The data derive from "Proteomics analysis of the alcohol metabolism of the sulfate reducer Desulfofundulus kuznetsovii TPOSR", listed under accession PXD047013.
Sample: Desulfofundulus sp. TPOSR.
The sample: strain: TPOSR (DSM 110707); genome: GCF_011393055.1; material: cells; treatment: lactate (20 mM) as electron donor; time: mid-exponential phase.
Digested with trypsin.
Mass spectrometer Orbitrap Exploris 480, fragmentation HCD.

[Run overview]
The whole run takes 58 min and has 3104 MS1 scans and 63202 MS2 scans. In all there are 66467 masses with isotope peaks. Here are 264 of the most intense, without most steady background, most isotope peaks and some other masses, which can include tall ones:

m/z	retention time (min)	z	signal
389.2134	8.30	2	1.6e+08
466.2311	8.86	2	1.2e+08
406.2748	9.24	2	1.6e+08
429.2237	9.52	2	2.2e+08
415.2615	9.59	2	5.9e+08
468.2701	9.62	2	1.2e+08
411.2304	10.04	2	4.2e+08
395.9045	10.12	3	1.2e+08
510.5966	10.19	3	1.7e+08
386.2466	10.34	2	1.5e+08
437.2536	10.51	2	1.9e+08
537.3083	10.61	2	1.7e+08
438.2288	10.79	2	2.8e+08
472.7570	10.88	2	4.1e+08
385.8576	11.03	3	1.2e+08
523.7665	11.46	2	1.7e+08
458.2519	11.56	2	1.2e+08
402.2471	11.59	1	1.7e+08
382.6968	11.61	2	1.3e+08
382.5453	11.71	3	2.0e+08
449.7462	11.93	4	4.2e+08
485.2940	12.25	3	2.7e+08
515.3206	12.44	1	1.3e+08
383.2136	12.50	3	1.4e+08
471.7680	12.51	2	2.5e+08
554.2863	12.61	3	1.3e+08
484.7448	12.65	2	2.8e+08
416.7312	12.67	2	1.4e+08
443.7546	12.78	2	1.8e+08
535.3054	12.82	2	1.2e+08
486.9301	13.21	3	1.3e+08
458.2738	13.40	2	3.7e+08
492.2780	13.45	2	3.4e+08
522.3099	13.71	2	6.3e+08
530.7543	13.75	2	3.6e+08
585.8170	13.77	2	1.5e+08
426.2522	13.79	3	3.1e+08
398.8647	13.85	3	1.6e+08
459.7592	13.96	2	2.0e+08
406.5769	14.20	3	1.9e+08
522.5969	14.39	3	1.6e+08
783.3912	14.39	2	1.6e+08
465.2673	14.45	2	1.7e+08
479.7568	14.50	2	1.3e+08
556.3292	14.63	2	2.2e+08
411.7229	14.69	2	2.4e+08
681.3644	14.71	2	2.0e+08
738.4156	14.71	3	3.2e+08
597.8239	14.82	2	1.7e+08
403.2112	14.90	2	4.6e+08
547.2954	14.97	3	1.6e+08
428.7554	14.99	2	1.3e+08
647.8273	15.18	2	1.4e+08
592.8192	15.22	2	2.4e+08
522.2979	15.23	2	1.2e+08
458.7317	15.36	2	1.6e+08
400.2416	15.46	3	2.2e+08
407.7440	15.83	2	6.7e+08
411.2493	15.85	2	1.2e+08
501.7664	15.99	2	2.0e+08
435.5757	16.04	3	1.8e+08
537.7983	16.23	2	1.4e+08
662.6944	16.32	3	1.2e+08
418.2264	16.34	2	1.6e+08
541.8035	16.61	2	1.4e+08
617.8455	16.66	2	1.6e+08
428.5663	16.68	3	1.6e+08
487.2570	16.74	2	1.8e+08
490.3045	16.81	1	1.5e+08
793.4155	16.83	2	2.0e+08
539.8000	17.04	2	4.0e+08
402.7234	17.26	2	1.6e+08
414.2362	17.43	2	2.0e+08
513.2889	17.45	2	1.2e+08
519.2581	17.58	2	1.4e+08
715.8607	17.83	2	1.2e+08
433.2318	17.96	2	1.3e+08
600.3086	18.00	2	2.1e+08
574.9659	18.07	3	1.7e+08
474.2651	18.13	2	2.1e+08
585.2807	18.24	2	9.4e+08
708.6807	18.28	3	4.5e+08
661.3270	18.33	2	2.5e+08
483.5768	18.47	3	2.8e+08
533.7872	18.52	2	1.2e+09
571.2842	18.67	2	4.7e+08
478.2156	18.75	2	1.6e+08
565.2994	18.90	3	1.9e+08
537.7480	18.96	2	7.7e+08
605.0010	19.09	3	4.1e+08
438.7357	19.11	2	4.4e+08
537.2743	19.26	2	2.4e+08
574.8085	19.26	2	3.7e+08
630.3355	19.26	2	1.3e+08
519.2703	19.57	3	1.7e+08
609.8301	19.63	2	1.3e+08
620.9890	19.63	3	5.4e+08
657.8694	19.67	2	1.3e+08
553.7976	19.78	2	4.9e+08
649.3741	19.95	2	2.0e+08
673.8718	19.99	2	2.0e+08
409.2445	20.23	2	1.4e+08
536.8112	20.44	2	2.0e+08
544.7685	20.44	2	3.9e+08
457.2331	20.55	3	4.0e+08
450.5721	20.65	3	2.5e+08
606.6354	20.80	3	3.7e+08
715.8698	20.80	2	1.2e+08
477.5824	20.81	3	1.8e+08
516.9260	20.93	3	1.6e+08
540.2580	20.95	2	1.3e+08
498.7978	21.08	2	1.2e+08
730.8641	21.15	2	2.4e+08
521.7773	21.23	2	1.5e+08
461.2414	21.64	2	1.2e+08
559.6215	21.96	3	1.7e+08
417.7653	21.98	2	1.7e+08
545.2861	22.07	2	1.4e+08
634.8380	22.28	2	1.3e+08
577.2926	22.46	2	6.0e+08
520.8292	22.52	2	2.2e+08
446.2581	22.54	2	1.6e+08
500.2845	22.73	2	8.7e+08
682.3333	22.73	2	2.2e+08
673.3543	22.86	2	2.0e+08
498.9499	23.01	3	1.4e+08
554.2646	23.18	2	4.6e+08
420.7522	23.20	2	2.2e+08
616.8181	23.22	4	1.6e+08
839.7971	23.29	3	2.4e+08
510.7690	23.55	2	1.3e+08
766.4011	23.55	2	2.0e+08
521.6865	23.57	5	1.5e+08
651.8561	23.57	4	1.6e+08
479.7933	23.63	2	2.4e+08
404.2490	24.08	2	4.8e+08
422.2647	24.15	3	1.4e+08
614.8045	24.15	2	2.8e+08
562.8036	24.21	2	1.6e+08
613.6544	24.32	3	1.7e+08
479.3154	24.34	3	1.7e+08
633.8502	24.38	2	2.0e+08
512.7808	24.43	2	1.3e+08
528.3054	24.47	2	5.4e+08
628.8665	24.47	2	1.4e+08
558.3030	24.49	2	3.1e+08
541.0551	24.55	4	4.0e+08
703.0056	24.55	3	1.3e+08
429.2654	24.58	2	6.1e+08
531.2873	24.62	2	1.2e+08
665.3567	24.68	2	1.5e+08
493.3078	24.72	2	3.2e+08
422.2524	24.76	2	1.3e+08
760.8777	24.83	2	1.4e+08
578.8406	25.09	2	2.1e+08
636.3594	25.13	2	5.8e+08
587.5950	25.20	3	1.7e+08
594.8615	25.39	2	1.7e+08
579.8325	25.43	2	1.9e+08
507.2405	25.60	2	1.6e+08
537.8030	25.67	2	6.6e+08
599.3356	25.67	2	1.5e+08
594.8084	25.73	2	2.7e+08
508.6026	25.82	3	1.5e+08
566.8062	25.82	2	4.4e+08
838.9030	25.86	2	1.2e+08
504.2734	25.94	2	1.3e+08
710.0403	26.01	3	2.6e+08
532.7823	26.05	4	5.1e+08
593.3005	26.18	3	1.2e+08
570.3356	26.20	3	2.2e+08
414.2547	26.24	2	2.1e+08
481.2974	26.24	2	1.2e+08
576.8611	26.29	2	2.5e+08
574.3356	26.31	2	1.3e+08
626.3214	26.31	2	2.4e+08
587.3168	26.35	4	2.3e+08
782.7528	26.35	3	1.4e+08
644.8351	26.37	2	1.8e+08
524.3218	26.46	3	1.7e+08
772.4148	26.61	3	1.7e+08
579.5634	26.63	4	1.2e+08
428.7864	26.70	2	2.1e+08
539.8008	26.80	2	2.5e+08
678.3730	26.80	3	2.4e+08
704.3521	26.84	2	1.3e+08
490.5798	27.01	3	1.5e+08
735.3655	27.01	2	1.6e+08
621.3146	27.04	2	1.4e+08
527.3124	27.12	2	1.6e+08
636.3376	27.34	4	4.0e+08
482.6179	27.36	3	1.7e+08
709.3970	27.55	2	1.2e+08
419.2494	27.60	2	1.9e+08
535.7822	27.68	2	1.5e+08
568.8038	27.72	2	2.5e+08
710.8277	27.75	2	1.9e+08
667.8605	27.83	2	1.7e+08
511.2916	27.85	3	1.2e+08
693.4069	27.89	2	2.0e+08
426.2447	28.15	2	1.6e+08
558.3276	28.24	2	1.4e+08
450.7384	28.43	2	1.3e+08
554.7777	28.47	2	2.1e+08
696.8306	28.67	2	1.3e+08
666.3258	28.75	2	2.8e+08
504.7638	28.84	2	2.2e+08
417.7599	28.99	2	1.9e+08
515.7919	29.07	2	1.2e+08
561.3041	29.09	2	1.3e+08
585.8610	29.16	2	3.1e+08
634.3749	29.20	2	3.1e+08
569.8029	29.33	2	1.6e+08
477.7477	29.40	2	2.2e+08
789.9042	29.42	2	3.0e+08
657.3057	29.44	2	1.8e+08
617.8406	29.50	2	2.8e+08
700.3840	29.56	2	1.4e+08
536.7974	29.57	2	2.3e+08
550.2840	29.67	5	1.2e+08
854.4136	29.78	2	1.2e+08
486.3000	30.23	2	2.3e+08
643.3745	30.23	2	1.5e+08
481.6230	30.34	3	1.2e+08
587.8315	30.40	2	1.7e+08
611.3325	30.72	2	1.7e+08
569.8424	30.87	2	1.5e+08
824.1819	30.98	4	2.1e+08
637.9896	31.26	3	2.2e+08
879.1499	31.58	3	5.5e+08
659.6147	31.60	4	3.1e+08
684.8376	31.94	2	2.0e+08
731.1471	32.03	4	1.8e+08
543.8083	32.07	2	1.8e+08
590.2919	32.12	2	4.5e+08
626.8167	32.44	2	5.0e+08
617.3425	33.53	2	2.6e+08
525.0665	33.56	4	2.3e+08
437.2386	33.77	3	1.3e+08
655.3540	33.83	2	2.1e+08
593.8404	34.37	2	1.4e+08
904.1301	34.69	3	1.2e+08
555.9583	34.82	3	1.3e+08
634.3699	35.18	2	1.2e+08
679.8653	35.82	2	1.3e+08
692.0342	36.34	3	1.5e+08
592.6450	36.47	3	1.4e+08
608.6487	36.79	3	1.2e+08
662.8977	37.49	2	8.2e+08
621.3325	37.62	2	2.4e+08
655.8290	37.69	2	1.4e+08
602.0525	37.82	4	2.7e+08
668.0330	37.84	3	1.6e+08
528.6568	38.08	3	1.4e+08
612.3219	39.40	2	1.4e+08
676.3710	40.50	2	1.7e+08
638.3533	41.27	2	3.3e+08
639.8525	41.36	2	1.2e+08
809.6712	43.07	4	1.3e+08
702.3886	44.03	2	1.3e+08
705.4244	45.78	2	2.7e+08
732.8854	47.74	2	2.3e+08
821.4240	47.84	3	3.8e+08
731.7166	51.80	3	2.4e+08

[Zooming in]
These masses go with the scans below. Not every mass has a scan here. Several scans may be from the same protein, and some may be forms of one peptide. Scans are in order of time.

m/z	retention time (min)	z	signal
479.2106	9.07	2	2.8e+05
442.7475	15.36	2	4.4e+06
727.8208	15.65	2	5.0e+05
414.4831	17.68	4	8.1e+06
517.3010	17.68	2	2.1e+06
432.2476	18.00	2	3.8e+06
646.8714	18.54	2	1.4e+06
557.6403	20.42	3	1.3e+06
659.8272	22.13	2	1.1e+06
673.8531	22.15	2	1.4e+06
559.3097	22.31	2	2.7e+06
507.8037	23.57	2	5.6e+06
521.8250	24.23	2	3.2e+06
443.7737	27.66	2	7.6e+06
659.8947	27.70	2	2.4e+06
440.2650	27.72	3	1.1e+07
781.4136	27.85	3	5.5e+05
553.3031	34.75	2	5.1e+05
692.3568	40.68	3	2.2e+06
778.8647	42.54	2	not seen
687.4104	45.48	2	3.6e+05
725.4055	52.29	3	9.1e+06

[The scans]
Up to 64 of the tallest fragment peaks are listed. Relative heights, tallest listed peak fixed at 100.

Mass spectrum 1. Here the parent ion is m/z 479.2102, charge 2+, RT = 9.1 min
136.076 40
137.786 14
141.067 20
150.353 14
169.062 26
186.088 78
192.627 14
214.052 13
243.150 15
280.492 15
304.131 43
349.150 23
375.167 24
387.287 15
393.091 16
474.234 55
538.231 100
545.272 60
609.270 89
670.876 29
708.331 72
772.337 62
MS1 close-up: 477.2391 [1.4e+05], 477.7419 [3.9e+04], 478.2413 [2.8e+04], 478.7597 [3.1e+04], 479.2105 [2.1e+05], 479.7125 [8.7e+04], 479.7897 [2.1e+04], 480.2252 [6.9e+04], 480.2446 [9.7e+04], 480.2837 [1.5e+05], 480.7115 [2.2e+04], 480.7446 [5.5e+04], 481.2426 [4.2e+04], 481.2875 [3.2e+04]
Ion assignments: y4 = 538.23, y5 = 609.27, y6 = 772.34, b2 = 186.09, b3 = 349.15, y4-CH4SO = 474.23, y5-CH4SO = 545.27, y6-CH4SO = 708.33, b2-NH3 = 169.06, Imm-Y = 136.08
What it could be:
* ANYASM(ox)ER (prob. 0.90)

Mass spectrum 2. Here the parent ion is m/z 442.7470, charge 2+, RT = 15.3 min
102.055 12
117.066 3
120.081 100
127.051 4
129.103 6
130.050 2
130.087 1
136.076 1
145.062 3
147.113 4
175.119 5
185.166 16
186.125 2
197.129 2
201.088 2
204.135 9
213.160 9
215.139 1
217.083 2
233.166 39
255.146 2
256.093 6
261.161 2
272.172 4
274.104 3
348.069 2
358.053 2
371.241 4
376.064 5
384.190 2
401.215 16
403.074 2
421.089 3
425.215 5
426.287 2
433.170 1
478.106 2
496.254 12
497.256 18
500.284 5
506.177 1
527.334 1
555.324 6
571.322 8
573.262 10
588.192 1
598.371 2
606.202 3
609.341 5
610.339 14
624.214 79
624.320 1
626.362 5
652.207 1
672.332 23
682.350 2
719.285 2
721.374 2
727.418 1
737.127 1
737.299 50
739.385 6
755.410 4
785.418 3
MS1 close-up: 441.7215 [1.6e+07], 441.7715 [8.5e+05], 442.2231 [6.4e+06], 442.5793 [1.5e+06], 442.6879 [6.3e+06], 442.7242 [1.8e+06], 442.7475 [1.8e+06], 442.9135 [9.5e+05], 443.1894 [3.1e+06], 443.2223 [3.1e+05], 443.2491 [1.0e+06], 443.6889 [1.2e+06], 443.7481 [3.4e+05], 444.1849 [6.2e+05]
Ion assignments: y1 = 175.12, y3 = 401.22, y5 = 573.26, y6 = 672.33, y7 = 785.42, b2 = 213.16, y3-NH3 = 384.19, a2 = 185.17, Imm-E = 102.06
What it could be:
* VLVGDPER (prob. 0.95)
Another precursor seems to contribute: GSELASYR, 2+, precursor 441.72. Ions: b2 = 145.06, b3 = 274.10, y3 = 425.22, y4 = 496.25, y5 = 609.34

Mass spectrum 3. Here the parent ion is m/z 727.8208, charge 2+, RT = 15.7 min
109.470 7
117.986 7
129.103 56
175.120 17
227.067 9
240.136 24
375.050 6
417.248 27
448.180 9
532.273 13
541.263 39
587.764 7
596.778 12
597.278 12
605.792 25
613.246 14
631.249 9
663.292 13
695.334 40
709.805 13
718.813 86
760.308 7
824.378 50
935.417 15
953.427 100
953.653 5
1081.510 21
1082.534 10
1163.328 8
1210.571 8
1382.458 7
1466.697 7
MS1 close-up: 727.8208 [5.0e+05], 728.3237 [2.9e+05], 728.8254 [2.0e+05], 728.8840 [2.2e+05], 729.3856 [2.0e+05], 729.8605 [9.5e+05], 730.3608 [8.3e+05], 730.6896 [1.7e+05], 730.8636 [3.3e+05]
Ion assignments: y1 = 175.12, y3 = 417.25, y4 = 532.27, y5 = 695.33, y6 = 824.38, y7 = 953.43, y8 = 1081.51, y8++ = 541.26, y9 = 1210.57, y9++ = 605.79, b5 = 631.25, b6 = 760.31, y7-H2O = 935.42, y9-H2O++ = 596.78, y9-NH3++ = 597.28, b2-H2O = 227.07, b5-H2O = 613.25, prec-H2O++ = 718.81
What it could be:
* DEEKEEYDLER (prob. 0.98)

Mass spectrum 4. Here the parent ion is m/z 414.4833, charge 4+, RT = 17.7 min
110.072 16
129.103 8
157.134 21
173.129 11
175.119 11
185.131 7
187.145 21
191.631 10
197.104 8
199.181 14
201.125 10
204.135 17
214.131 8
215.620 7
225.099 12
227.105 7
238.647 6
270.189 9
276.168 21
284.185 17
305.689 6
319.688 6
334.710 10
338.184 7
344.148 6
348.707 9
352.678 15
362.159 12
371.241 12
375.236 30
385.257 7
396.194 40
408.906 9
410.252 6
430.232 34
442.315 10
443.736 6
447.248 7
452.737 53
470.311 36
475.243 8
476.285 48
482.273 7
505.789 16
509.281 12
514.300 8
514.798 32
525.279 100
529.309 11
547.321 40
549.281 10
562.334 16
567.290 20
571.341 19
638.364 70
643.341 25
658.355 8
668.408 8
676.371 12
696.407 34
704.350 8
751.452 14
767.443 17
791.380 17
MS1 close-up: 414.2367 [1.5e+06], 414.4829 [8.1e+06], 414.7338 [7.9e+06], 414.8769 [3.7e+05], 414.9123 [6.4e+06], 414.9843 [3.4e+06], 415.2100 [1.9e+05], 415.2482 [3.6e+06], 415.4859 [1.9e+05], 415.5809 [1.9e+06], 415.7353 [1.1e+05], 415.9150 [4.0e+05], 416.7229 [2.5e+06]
Ion assignments: y2 = 204.14, y4 = 430.23, y4++ = 215.62, y5 = 567.29, y6 = 704.35, y6++ = 352.68, y7 = 791.38, y7++ = 396.19, y8++ = 452.74, y9++ = 509.28, b2 = 214.13, b4 = 410.25, b5 = 525.28, b6 = 638.36, b6++ = 319.69, b7 = 751.45, b9++ = 476.29, y1-H2O = 129.10, y5-H2O = 549.28, y8-H2O++ = 443.74, b2-NH3 = 197.10, internal IS-CO = 173.13, internal IS = 201.13, internal SH = 225.10, internal PE = 227.11, internal ISH = 338.18, internal SHH-H2O = 344.15, internal SHH = 362.16, internal ISHH = 475.24, Imm-H = 110.07
What it could be:
* GRPVDLIISHHPEGK (prob. 0.99)
Another precursor seems to contribute: TLRVPEATVTR, 3+, precursor 414.91. Ions: y1 = 175.12, y2 = 276.17, b3 = 371.24, y3 = 375.24, b4 = 470.31, y5 = 547.32, b6 = 696.41, b7 = 767.44

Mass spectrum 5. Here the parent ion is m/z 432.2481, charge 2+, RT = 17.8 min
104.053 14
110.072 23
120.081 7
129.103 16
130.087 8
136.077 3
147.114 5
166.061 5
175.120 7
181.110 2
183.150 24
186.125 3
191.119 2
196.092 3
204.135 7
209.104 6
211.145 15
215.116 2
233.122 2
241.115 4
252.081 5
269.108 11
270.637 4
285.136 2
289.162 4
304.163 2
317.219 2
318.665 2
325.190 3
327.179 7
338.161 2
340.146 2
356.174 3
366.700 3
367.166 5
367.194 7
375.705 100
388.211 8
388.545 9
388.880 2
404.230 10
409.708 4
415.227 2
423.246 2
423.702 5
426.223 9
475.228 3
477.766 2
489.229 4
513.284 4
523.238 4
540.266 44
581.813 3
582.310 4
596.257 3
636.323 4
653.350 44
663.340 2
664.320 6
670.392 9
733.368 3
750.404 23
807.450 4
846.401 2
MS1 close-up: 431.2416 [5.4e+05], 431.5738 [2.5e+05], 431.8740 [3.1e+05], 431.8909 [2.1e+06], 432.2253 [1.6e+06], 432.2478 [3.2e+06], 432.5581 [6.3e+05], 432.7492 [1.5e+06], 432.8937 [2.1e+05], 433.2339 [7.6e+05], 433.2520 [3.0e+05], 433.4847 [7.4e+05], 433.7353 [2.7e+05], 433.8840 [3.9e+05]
Ion assignments: y1 = 175.12, y2 = 289.16, y3 = 426.22, y4 = 540.27, y4++ = 270.64, y5 = 653.35, y5++ = 327.18, y6 = 750.40, y6++ = 375.71, b2 = 211.15, y4-NH3 = 523.24, y5-NH3 = 636.32, y5-NH3++ = 318.67, y6-NH3++ = 367.19, a2 = 183.15, prec-H2O++ = 423.25, internal PLN = 325.19, Imm-H = 110.07
What it could be:
* LPLNHNR (prob. 0.99)

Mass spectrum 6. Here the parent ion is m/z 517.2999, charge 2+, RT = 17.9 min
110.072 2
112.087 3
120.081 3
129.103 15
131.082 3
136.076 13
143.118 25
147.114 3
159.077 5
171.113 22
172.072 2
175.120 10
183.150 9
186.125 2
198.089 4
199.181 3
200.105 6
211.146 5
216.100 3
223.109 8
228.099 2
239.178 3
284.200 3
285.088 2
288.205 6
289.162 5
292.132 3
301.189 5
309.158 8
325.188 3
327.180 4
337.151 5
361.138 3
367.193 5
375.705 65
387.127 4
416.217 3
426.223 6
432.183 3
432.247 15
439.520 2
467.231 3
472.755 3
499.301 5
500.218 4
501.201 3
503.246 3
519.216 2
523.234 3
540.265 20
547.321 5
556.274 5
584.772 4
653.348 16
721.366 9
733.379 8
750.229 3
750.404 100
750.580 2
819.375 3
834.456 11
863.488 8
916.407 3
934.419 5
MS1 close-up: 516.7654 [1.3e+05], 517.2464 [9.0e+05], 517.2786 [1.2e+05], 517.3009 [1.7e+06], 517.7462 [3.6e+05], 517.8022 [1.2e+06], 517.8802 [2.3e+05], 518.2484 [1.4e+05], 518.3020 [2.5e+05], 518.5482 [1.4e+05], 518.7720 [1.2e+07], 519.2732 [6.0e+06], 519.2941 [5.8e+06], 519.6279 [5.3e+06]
Relative to scan 5, the neutral mass is about 170.10 Da heavier. Shared peaks include scan 5's y1, y2, y3, y4, y5, y5++, y6 and y6++.
Ion assignments: y1 = 175.12, y2 = 289.16, y3 = 426.22, y4 = 540.27, y5 = 653.35, y5++ = 327.18, y6 = 750.40, y6++ = 375.71, y7 = 863.49, y7++ = 432.25, b2 = 171.11, b3 = 284.20, y4-NH3 = 523.23, y6-NH3 = 733.38, y6-NH3++ = 367.19, a2 = 143.12, internal LP-CO = 183.15, internal LP = 211.15, internal PLN = 325.19, Imm-H = 110.07, Imm-R-NH3 = 112.09
What it could be:
* GILPLNHNR (prob. 0.70)
* GLLPLNHNR (prob. 0.30)

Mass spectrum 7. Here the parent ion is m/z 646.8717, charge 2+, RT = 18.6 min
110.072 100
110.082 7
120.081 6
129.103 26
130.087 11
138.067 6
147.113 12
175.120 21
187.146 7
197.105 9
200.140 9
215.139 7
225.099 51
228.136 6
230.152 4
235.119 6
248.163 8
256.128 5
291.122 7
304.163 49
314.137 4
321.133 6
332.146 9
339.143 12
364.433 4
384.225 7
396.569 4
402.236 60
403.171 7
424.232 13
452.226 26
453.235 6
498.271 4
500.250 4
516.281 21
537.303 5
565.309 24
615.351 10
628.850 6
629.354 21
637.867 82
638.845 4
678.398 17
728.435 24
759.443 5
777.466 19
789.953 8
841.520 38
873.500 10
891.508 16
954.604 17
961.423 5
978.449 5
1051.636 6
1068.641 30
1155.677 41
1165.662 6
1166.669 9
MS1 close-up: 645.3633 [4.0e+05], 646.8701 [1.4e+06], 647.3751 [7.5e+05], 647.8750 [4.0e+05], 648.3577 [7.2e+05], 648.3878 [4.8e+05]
Ion assignments: y1 = 147.11, y2 = 248.16, y4 = 402.24, y5 = 516.28, y6 = 615.35, y7 = 728.44, y8 = 841.52, y9 = 954.60, y10 = 1068.64, y11 = 1155.68, b2 = 225.10, b3 = 339.14, b4 = 452.23, b5 = 565.31, b6 = 678.40, b7 = 777.47, b8 = 891.51, y1-H2O = 129.10, y1-NH3 = 130.09, y2-H2O = 230.15, y4-H2O = 384.23, y5-H2O = 498.27, b3-H2O = 321.13, b8-H2O = 873.50, a2 = 197.11, a4 = 424.23, prec-H2O++ = 637.87, internal NI-CO = 200.14, internal NI = 228.14, internal PGT = 256.13, Imm-H = 110.07
What it could be:
* HSNIILVNPGTK (prob. 0.99)

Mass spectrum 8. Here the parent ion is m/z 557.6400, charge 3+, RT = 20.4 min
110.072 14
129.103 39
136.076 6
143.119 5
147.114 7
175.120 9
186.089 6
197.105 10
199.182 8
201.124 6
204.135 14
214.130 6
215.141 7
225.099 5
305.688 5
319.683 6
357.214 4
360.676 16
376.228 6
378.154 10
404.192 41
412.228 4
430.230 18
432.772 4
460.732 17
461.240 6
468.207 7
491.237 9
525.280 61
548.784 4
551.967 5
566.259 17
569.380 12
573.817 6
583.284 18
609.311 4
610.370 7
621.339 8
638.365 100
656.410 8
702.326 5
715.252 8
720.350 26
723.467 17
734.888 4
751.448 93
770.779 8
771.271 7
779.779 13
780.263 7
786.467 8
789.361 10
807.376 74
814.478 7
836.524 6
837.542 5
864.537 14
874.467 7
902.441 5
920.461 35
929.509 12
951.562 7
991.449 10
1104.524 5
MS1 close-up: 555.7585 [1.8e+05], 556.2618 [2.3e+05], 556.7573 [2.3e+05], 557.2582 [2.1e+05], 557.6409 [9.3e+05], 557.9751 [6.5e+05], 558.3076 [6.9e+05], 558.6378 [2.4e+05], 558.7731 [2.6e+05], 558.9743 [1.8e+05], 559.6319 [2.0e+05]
Compared with scan 4, the neutral mass is about 15.99 Da heavier. Recurring here: scan 4's b2, b5, b6, b6++, b7, y2 and y4. Moved by the same mass, divided by the ion's charge: that scan's y5 to 583.28, y6 to 720.35, y6++ to 360.68, y7 to 807.38, y7++ to 404.19.
Ion assignments: y1 = 147.11, y2 = 204.14, y4 = 430.23, y5 = 583.28, y6 = 720.35, y6++ = 360.68, y7 = 807.38, y7++ = 404.19, y8 = 920.46, y8++ = 460.73, y10++ = 573.82, b2 = 214.13, b5 = 525.28, b6 = 638.37, b6++ = 319.68, b7 = 751.45, b7++ = 376.23, b8 = 864.54, b8++ = 432.77, b9 = 951.56, b11++ = 621.34, y1-H2O = 129.10, y5-NH3 = 566.26, y6-H2O = 702.33, y7-H2O = 789.36, y8-H2O = 902.44, b2-NH3 = 197.11, a6 = 610.37, prec-NH3+++ = 551.97, internal IS = 201.12, internal SH = 225.10, internal SHH(ox) = 378.15, internal ISHH(ox) = 491.24, Imm-H = 110.07
What it could be:
* GRPVDLIISHH(ox)PEGK (prob. 0.75)

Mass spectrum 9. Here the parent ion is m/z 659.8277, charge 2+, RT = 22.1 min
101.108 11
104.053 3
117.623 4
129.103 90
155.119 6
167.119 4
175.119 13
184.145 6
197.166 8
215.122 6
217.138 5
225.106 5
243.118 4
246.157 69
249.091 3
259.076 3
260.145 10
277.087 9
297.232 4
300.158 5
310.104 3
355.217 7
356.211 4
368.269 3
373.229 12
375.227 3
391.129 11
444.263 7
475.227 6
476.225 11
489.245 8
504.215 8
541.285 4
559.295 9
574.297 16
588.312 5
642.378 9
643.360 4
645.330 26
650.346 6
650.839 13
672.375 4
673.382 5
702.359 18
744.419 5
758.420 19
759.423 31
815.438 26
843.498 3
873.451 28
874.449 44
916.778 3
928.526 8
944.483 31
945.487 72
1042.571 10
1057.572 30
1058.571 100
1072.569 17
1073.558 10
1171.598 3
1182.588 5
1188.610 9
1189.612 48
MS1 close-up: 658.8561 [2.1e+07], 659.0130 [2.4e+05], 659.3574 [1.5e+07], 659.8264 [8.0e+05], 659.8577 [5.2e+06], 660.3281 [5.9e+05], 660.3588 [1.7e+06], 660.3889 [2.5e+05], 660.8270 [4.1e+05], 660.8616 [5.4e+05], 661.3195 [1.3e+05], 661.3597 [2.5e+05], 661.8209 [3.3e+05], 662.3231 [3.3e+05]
Ion assignments: y1 = 175.12, y2 = 246.16, y4 = 489.25, y5 = 588.31, y6 = 702.36, y7 = 815.44, y8 = 928.53, y9 = 1042.57, y10 = 1171.60, b2 = 277.09, b3 = 391.13, b4 = 504.22, b2-H2O = 259.08, a2 = 249.09, Imm-M = 104.05
What it could be:
* M(ox)ENIINVENAR (prob. 0.99)

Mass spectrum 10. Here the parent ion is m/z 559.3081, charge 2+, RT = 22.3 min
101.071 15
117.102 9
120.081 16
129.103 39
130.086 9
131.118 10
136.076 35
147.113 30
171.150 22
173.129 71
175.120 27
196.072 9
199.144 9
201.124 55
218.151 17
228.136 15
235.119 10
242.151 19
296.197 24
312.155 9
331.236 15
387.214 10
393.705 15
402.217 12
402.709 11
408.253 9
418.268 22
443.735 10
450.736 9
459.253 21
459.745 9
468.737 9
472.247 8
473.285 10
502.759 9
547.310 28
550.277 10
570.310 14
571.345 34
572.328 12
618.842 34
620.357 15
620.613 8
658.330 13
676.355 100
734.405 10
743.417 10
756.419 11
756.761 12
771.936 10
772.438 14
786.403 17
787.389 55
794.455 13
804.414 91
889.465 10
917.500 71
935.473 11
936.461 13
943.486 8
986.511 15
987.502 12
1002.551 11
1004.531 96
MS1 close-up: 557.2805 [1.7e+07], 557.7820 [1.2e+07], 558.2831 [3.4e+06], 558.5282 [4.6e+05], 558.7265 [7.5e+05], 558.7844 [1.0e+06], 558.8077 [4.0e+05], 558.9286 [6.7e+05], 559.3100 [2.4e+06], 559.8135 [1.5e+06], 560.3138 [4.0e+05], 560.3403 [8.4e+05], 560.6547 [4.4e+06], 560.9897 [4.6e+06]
Ion assignments: y1 = 147.11, y2 = 218.15, y3 = 331.24, y4 = 418.27, y5 = 547.31, y6 = 676.36, y7 = 804.41, y7++ = 402.71, y8 = 917.50, y8++ = 459.25, y9 = 1004.53, b2 = 201.12, b7 = 787.39, y1-H2O = 129.10, y1-NH3 = 130.09, y7-H2O = 786.40, y7-H2O++ = 393.71, y8-NH3++ = 450.74, y9-H2O = 986.51, y9-NH3 = 987.50, b3-H2O = 296.20, a2 = 173.13, internal LQ = 242.15, Imm-Q = 101.07
What it could be:
* LSLQEESLAK (prob. 0.90)

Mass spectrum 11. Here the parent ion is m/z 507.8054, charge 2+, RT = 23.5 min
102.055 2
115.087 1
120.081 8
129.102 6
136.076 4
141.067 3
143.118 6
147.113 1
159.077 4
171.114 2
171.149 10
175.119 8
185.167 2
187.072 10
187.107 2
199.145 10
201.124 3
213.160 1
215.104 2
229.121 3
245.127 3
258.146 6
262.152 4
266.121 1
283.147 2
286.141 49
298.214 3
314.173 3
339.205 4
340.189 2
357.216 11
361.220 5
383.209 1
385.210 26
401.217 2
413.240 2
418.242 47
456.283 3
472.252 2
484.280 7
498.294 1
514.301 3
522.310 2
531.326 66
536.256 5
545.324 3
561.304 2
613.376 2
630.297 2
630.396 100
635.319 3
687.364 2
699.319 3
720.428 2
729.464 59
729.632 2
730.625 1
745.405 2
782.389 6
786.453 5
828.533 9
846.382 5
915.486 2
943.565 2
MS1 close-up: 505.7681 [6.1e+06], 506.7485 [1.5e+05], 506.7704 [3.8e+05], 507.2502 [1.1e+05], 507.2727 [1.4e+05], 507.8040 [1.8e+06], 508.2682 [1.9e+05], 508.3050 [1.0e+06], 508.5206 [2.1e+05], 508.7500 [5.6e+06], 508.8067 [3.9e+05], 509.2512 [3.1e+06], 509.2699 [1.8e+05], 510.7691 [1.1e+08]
Ion assignments: y1 = 175.12, y2 = 262.15, y3 = 361.22, y4 = 418.24, y5 = 531.33, y6 = 630.40, y7 = 729.46, y8 = 828.53, y9 = 943.57, b2 = 187.07, b3 = 286.14, b4 = 385.21, b5 = 484.28, y2-NH3 = 245.13, y4-NH3 = 401.22, y5-NH3 = 514.30, a2 = 159.08, a3 = 258.15, a4 = 357.22, a5 = 456.28, internal IG-CO = 143.12, internal IG = 171.11, internal VV-CO = 171.15, internal VI-CO = 185.17, internal VS = 187.11, internal VV = 199.15, internal VI = 213.16, internal DV = 215.10, internal VVV = 298.21, internal DVV = 314.17, internal DVVV = 413.24
What it could be:
* ADVVVIGVSR (prob. 0.99)

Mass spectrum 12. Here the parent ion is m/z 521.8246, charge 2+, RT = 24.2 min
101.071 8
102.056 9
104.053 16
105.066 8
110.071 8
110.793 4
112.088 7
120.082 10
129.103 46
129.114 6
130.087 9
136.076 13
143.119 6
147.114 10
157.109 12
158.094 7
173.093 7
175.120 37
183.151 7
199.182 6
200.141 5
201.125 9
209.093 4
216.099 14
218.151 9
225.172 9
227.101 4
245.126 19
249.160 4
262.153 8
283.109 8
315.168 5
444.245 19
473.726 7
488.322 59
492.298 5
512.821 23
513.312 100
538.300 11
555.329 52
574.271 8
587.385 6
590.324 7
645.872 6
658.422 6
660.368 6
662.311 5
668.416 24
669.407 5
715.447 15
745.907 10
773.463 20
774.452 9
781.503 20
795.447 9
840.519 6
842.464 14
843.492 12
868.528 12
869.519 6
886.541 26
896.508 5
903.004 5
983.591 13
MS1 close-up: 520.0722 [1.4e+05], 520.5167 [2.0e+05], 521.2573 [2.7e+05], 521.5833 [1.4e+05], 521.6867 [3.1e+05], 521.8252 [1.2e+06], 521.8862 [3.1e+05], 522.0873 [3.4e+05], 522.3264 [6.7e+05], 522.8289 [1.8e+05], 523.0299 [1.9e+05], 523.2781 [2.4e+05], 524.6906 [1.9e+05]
Ion assignments: y1 = 175.12, y2 = 262.15, y4 = 488.32, y6 = 660.37, y7 = 773.46, y8 = 886.54, b5 = 555.33, b6 = 668.42, b7 = 781.50, b8 = 868.53, y1-H2O = 157.11, y1-NH3 = 158.09, y2-NH3 = 245.13, y8-NH3 = 869.52, b5-NH3 = 538.30, a1 = 129.11, prec-H2O++ = 512.82, prec-NH3++ = 513.31, internal IS = 201.13, Imm-R-NH3 = 112.09
What it could be:
* RILGDLISR (prob. 0.99)

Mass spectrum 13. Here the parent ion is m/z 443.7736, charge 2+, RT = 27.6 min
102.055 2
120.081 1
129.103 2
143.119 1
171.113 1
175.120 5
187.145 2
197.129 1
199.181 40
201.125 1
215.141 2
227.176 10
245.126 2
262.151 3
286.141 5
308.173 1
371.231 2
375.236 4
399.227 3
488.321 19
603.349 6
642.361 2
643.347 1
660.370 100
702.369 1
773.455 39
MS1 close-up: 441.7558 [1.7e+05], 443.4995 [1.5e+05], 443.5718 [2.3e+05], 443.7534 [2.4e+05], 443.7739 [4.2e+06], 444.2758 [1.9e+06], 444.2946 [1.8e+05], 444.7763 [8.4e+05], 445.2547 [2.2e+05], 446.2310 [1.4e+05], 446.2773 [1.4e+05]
Against scan 12, the neutral mass is about 156.10 Da lighter. Shared peaks include that scan's y1, y2, y4, y6 and y7. Moved by the same mass: scan 12's b5 to 399.23 (b4 here).
Ion assignments: y1 = 175.12, y2 = 262.15, y3 = 375.24, y4 = 488.32, y5 = 603.35, y6 = 660.37, y7 = 773.46, b2 = 227.18, b4 = 399.23, y2-NH3 = 245.13, y6-H2O = 642.36, y6-NH3 = 643.35, a2 = 199.18, a4 = 371.23, internal LG-CO = 143.12, internal LG = 171.11, internal IS = 201.13, internal LGD = 286.14
What it could be:
* ILGDLISR (prob. 0.99)

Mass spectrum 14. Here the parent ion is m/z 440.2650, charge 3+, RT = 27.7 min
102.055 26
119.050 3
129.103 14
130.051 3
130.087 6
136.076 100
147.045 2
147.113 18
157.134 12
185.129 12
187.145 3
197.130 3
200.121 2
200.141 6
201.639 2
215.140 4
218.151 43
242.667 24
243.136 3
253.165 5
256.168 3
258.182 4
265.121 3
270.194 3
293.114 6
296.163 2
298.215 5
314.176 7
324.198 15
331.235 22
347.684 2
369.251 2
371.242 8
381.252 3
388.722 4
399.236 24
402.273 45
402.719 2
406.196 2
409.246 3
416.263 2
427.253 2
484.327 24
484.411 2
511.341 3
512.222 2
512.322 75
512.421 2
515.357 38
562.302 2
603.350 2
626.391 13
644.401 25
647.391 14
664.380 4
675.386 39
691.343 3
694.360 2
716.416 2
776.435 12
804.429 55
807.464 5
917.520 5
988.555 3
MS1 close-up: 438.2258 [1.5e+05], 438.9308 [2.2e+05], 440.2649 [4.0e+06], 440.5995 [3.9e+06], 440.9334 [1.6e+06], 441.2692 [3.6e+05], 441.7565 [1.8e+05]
Ion assignments: y1 = 147.11, y2 = 218.15, y3 = 331.24, y4 = 402.27, y4++ = 201.64, y5 = 515.36, y5++ = 258.18, y6 = 644.40, y7 = 807.46, y10++ = 603.35, b2 = 270.19, b3 = 399.24, b3++ = 200.12, b4 = 512.32, b5 = 675.39, b6 = 804.43, b6++ = 402.72, b7 = 917.52, b8 = 988.56, y1-H2O = 129.10, y1-NH3 = 130.09, y2-H2O = 200.14, y6-H2O = 626.39, b2-NH3 = 253.17, a3 = 371.24, a4 = 484.33, a5 = 647.39, a6 = 776.44, internal LA-CO = 157.13, internal LA = 185.13, internal EI-CO = 215.14, internal EI = 243.14, internal AIA = 256.17, internal YE-CO = 265.12, internal YE = 293.11, internal LAI = 298.22, internal LAIA = 369.25, internal EIY = 406.20, internal REIY = 562.30, Imm-E = 102.06, Imm-Y = 136.08
What it could be:
* IREIYELAIAK (prob. 0.99)

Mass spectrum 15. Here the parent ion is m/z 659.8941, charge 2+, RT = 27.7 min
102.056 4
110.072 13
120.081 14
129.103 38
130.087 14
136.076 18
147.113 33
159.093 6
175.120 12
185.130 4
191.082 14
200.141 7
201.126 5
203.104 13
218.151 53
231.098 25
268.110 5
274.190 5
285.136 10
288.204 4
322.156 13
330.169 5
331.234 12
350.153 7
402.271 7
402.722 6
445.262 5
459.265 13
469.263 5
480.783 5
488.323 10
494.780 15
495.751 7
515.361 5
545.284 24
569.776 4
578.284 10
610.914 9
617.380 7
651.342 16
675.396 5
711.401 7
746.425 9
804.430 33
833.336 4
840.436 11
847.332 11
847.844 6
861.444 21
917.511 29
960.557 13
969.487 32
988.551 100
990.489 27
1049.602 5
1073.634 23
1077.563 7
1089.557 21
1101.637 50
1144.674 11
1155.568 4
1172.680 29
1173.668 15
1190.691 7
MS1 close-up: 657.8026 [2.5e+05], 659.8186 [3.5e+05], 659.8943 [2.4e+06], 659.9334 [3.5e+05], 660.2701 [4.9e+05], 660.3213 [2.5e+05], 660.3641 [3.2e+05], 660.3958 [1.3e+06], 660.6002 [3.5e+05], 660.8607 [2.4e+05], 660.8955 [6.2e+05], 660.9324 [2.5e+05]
The same neutral mass as scan 14, in a different charge state and at about the same time. Shared peaks include that scan's b6++, b7, b8, y1, y2, y3, y4 and y5.
Ion assignments: y1 = 147.11, y2 = 218.15, y3 = 331.23, y4 = 402.27, y5 = 515.36, y9 = 1049.60, b5 = 675.40, b6 = 804.43, b6++ = 402.72, b7 = 917.51, b7++ = 459.27, b8 = 988.55, b8++ = 494.78, b9 = 1101.64, b10 = 1172.68, y1-H2O = 129.10, y1-NH3 = 130.09, y2-H2O = 200.14, y2-NH3 = 201.13, a8 = 960.56, a10 = 1144.67, internal LA = 185.13, Imm-E = 102.06, Imm-Y = 136.08
What it could be:
* IREIYELAIAK (prob. 0.99)
Another precursor seems to contribute: YWEENKFFR, 2+, precursor 659.82. Ions: y1 = 175.12, b2 = 350.15, y5 = 711.40, y6 = 840.44, y7 = 969.49, y8 = 1155.57

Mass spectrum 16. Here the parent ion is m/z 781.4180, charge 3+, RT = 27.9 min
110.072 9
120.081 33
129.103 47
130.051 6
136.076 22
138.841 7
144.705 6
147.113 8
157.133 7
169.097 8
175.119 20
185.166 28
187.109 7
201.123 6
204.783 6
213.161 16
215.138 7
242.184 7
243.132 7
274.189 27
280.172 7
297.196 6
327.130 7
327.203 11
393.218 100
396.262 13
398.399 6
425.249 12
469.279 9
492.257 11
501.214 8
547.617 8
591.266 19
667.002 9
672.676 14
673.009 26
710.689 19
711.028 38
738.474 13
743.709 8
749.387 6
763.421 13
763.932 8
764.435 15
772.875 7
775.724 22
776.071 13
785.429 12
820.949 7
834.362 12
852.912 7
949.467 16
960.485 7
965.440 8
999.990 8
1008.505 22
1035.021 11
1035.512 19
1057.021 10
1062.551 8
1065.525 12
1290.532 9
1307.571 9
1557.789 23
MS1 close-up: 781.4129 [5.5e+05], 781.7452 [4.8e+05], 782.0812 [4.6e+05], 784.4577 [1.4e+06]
Ion assignments: y1 = 175.12, y2 = 274.19, y4++ = 280.17, y6 = 785.43, y6++ = 393.22, y13++ = 763.42, y14++ = 820.95, y17++ = 1008.51, y17+++ = 672.68, y18++ = 1065.53, y18+++ = 710.69, b2 = 213.16, b3 = 327.20, b14 = 1557.79, b18++ = 1035.02, y17-NH3++ = 999.99, y18-NH3++ = 1057.02, a2 = 185.17, prec-NH3+++ = 775.72, Imm-Y = 136.08, y17+++ iso1 = 673.01, y18+++ iso1 = 711.03
What it could be:
* LVNPYDDTRVLVGDPEREVR (prob. 0.90)

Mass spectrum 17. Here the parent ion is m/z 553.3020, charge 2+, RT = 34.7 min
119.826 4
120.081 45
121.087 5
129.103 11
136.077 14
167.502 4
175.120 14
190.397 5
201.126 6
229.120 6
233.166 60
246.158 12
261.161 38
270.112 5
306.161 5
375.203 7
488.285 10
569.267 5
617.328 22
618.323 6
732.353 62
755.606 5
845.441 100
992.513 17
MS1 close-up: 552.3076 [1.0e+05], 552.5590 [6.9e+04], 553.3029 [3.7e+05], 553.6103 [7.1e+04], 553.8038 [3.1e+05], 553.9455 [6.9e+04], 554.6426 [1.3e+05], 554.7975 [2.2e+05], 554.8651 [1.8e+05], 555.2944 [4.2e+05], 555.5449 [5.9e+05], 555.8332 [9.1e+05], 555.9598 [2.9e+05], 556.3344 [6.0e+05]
Ion assignments: y1 = 175.12, y2 = 246.16, y3 = 375.20, y4 = 488.29, y5 = 617.33, y6 = 732.35, y7 = 845.44, y8 = 992.51, b2 = 261.16, b5 = 618.32, a2 = 233.17, internal LD-CO = 201.13, internal LD = 229.12, Imm-F = 120.08
What it could be:
* LFLDELEAR (prob. 0.99)

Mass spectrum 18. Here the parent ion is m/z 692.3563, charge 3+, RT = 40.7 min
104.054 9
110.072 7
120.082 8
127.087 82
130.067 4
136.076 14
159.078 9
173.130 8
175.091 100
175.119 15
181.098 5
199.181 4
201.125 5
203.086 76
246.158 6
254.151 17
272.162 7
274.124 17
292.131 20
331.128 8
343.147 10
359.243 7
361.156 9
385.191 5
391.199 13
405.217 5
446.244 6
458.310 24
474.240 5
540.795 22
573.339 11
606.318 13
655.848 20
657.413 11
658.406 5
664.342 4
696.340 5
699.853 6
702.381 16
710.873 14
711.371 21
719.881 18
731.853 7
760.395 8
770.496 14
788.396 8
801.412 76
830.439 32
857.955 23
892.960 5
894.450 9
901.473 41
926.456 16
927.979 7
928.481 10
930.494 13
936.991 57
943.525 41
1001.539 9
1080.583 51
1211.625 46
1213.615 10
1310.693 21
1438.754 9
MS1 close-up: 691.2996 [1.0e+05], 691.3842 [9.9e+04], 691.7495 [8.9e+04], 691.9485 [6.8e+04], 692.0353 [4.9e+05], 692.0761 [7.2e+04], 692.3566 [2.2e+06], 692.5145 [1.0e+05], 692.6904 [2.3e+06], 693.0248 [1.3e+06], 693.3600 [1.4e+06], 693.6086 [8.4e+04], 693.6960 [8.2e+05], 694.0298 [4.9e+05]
Ion assignments: y1 = 175.12, y2 = 246.16, y3 = 359.24, y4 = 458.31, y5 = 573.34, y6 = 702.38, y7 = 830.44, y8 = 943.53, y9 = 1080.58, y9++ = 540.80, y10 = 1211.63, y10++ = 606.32, y11 = 1310.69, y11++ = 655.85, y12 = 1438.75, y12++ = 719.88, y13++ = 801.41, y14++ = 857.96, y15++ = 901.47, y16++ = 936.99, b2 = 203.09, b3 = 274.12, b4 = 361.16, b5 = 474.24, y12-H2O++ = 710.87, y12-NH3++ = 711.37, y15-NH3++ = 892.96, y16-H2O++ = 927.98, y16-NH3++ = 928.48, b4-H2O = 343.15, a2 = 175.09, a5 = 446.24, internal AS = 159.08, internal SL-CO = 173.13, internal SL = 201.13, internal ASL-H2O = 254.15, internal ASL = 272.16, internal YQ = 292.13, internal YQV = 391.20, internal LYQ = 405.22, Imm-M = 104.05, Imm-H = 110.07, Imm-Y = 136.08
What it could be:
* AMASLYQVMHLQEDVLAR (prob. 0.99)

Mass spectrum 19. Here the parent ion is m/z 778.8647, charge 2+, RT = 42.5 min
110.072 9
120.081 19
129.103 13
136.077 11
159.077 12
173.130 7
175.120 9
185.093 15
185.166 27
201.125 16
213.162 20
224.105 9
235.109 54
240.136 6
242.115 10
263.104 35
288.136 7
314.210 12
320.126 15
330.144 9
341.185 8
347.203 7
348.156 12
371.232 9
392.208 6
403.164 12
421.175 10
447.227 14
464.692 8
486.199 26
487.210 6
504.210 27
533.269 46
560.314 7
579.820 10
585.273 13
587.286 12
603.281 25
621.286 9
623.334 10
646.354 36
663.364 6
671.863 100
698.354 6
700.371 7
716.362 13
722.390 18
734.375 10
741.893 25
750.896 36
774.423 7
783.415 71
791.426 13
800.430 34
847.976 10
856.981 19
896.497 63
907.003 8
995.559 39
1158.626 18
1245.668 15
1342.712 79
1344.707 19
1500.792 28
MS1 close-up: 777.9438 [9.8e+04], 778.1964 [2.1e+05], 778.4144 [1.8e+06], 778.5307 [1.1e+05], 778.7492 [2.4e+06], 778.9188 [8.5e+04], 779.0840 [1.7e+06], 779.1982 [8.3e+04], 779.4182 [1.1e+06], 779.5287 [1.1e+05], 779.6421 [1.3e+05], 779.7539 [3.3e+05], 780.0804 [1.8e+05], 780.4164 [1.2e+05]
Ion assignments: no assignments
What it could be: unassigned
Seems to contain ions of: DFGTTVLVGTPSYVLHLGETAR, 3+, precursor 778.42. Ions: y1 = 175.12, b2 = 263.10, b3 = 320.13, y3 = 347.20, b4 = 421.18, y5 = 533.27, b6 = 621.29, y6 = 646.35, b7 = 734.38, y7 = 783.42, y8 = 896.50, y9 = 995.56, y10 = 1158.63, y12 = 1342.71

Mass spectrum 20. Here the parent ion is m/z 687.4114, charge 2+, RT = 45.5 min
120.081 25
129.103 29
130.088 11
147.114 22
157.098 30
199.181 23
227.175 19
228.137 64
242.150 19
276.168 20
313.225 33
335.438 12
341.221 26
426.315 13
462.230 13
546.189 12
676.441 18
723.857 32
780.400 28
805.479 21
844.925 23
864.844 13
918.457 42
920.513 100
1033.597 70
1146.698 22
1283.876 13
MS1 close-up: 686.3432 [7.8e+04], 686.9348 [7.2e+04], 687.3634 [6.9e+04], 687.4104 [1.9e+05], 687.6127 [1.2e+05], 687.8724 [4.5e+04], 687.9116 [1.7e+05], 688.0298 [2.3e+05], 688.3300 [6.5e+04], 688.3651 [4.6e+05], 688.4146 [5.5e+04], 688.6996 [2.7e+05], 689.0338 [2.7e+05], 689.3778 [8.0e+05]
Ion assignments: y1 = 147.11, y6 = 676.44, y7 = 805.48, y8 = 920.51, y9 = 1033.60, y10 = 1146.70, b2 = 157.10, b3 = 228.14, b4 = 341.22, y1-NH3 = 130.09, a2 = 129.10, a4 = 313.23, internal LL-CO = 199.18, internal LL = 227.18, internal GAL = 242.15, Imm-F = 120.08
What it could be:
* VGALLDEFGLIVK (prob. 0.99)

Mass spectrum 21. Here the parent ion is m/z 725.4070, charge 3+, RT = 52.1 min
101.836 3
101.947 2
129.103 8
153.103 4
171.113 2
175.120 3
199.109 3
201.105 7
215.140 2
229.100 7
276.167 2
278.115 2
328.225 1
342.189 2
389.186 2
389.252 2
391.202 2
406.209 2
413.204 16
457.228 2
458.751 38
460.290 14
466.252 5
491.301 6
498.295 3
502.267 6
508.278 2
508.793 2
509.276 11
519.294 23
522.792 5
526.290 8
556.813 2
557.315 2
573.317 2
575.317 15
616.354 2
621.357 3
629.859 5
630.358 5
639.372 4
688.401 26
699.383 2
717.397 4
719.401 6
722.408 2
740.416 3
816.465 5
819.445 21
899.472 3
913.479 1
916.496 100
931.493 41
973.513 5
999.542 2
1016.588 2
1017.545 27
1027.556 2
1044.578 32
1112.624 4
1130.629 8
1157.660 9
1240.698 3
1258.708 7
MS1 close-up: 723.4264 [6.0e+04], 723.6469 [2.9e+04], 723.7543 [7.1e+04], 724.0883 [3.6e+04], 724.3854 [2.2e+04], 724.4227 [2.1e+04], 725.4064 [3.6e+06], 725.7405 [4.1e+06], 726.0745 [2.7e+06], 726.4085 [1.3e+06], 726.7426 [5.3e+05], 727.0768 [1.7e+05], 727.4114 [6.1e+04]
Ion assignments: y1 = 175.12, y2 = 276.17, y3 = 389.25, y4 = 460.29, y5 = 575.32, y6 = 688.40, y7 = 819.45, y8 = 916.50, y8++ = 458.75, y9 = 1017.55, y9++ = 509.28, y10 = 1130.63, b3 = 406.21, b4 = 519.29, b5 = 616.35, b6 = 717.40, b7 = 816.47, b8 = 931.49, b8++ = 466.25, b9 = 1044.58, b9++ = 522.79, b10 = 1157.66, b11 = 1258.71, b11++ = 629.86, y8-NH3 = 899.47, y9-H2O = 999.54, y10-H2O = 1112.62, y10-H2O++ = 556.81, b3-NH3 = 389.19, b4-NH3 = 502.27, b6-H2O = 699.38, b8-H2O = 913.48, b9-NH3 = 1027.56, b11-H2O = 1240.70, a4 = 491.30, a9 = 1016.59, prec-H2O+++ = 719.40, internal PT-CO = 171.11, internal PT = 199.11, internal PM-CO = 201.11, internal LT = 215.14, internal PM = 229.10, internal YN = 278.12, internal ILT = 328.23, internal PML = 342.19, internal YNI = 391.20, internal PTVD = 413.20, internal PTVDI = 526.29, internal PTVDIL = 639.37, y10-H2O++ iso1 = 557.32, b11++ iso1 = 630.36
What it could be:
* KYNIPTVDILTPMLDALTR (prob. 0.99)

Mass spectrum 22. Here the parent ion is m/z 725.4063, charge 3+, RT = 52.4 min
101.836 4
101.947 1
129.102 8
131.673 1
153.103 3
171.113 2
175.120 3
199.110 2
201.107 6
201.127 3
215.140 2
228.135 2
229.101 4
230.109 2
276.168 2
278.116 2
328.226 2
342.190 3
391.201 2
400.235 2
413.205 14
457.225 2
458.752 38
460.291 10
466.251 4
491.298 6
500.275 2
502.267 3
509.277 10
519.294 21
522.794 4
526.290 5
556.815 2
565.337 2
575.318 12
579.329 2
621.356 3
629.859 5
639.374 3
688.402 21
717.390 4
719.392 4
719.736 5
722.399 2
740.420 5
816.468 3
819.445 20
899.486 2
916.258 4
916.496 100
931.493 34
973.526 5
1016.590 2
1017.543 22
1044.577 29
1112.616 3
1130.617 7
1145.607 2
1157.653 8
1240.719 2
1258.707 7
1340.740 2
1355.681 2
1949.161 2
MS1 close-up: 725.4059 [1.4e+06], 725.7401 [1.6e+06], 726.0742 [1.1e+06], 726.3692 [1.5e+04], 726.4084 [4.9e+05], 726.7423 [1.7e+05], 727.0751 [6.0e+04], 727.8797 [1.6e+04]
Same precursor as scan 21 and at about the same time. Shared peaks include that scan's y5, y6, y7, y8, y8++, y9, y9++ and y10.
Ion assignments: y1 = 175.12, y2 = 276.17, y4 = 460.29, y5 = 575.32, y6 = 688.40, y7 = 819.45, y8 = 916.50, y8++ = 458.75, y9 = 1017.54, y9++ = 509.28, y10 = 1130.62, b4 = 519.29, b6 = 717.39, b7 = 816.47, b8 = 931.49, b8++ = 466.25, b9 = 1044.58, b9++ = 522.79, b10 = 1157.65, b10++ = 579.33, b11 = 1258.71, b11++ = 629.86, y9-H2O++ = 500.28, y10-H2O = 1112.62, y10-H2O++ = 556.82, y12-H2O = 1340.74, b4-NH3 = 502.27, a4 = 491.30, prec-H2O+++ = 719.39, prec-NH3+++ = 719.74, internal PT-CO = 171.11, internal PT = 199.11, internal PM-CO = 201.11, internal LT = 215.14, internal NI = 228.14, internal PM = 229.10, internal YN = 278.12, internal ILT = 328.23, internal YNI = 391.20, internal PTVD = 413.21, internal PTVDI = 526.29, internal PTVDIL = 639.37
What it could be:
* KYNIPTVDILTPMLDALTR (prob. 0.99)

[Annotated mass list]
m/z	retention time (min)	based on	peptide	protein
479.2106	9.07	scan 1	ANYASM(ox)ER	Putative pyruvate, phosphate dikinase regulatory protein (A0A1M6A5T5)
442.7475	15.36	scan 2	VLVGDPER	a variant or close relative of Putative GTP cyclohydrolase 1 type 2, NIF3 family (A0A1M6F5F7)
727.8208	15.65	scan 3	DEEKEEYDLER	Putative GTP cyclohydrolase 1 type 2, NIF3 family (A0A1M6F5F7)
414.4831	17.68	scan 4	GRPVDLIISHHPEGK	a variant or close relative of Putative GTP cyclohydrolase 1 type 2, NIF3 family (A0A1M6F5F7)
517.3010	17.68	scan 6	GILPLNHNR (I or L uncertain)	Putative GTP cyclohydrolase 1 type 2, NIF3 family (A0A1M6F5F7)
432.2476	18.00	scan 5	LPLNHNR	Putative GTP cyclohydrolase 1 type 2, NIF3 family (A0A1M6F5F7)
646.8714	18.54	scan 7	HSNIILVNPGTK	rqcH
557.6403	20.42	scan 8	GRPVDLIISHH(ox)PEGK (uncertain)	a variant or close relative of Putative GTP cyclohydrolase 1 type 2, NIF3 family (A0A1M6F5F7), if the peptide is right
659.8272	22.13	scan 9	M(ox)ENIINVENAR	Type II toxin-antitoxin system prevent-host-death family antitoxin (A0A6N7IV27)
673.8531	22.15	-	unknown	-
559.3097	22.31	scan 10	LSLQEESLAK	rqcH
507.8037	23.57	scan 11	ADVVVIGVSR	Putative pyruvate, phosphate dikinase regulatory protein (A0A1M6A5T5)
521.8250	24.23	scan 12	RILGDLISR	Type II toxin-antitoxin system prevent-host-death family antitoxin (A0A6N7IV27)
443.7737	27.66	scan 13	ILGDLISR	Type II toxin-antitoxin system prevent-host-death family antitoxin (A0A6N7IV27)
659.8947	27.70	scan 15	IREIYELAIAK	Putative GTP cyclohydrolase 1 type 2, NIF3 family (A0A1M6F5F7)
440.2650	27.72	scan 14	IREIYELAIAK	Putative GTP cyclohydrolase 1 type 2, NIF3 family (A0A1M6F5F7)
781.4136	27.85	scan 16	LVNPYDDTRVLVGDPEREVR	a variant or close relative of Putative GTP cyclohydrolase 1 type 2, NIF3 family (A0A1M6F5F7)
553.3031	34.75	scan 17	LFLDELEAR	Putative GTP cyclohydrolase 1 type 2, NIF3 family (A0A1M6F5F7)
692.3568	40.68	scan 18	AMASLYQVMHLQEDVLAR	Putative GTP cyclohydrolase 1 type 2, NIF3 family (A0A1M6F5F7)
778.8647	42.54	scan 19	unknown	-
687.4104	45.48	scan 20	VGALLDEFGLIVK	Putative Mg2+ transporter-C (MgtC) family protein (A0A1M6B487)
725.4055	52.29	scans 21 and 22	KYNIPTVDILTPMLDALTR	Putative pyruvate, phosphate dikinase regulatory protein (A0A1M6A5T5)

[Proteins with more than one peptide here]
- Scans 1, 11, 21 and 22: 3 peptides of Putative pyruvate, phosphate dikinase regulatory protein (SAMN02745219_00018, A0A1M6A5T5, Desulfofundulus thermosubterraneus). These scans cover residues 98-116, 161-170 and 237-244 of its 290 residues.
- Scans 2, 3, 4, 5, 6, 14, 15, 16, 17 and 18: 9 peptides of Putative GTP cyclohydrolase 1 type 2, NIF3 family (SAMN02745219_01371, A0A1M6F5F7, Desulfofundulus thermosubterraneus) or of its close relatives. Scan 8 may belong here too.
- Scans 7 and 10: 2 peptides of Rqc2 homolog RqcH (rqcH, A0A1M6BR34, Desulfofundulus thermosubterraneus). These scans cover residues 126-137 and 324-333 of its 585 residues.
- Scans 9, 12 and 13: 3 peptides of Type II toxin-antitoxin system prevent-host-death family antitoxin (GFC01_16095, A0A6N7IV27, Desulfofundulus thermobenzoicus). These scans cover residues 1-20 of its 373 residues.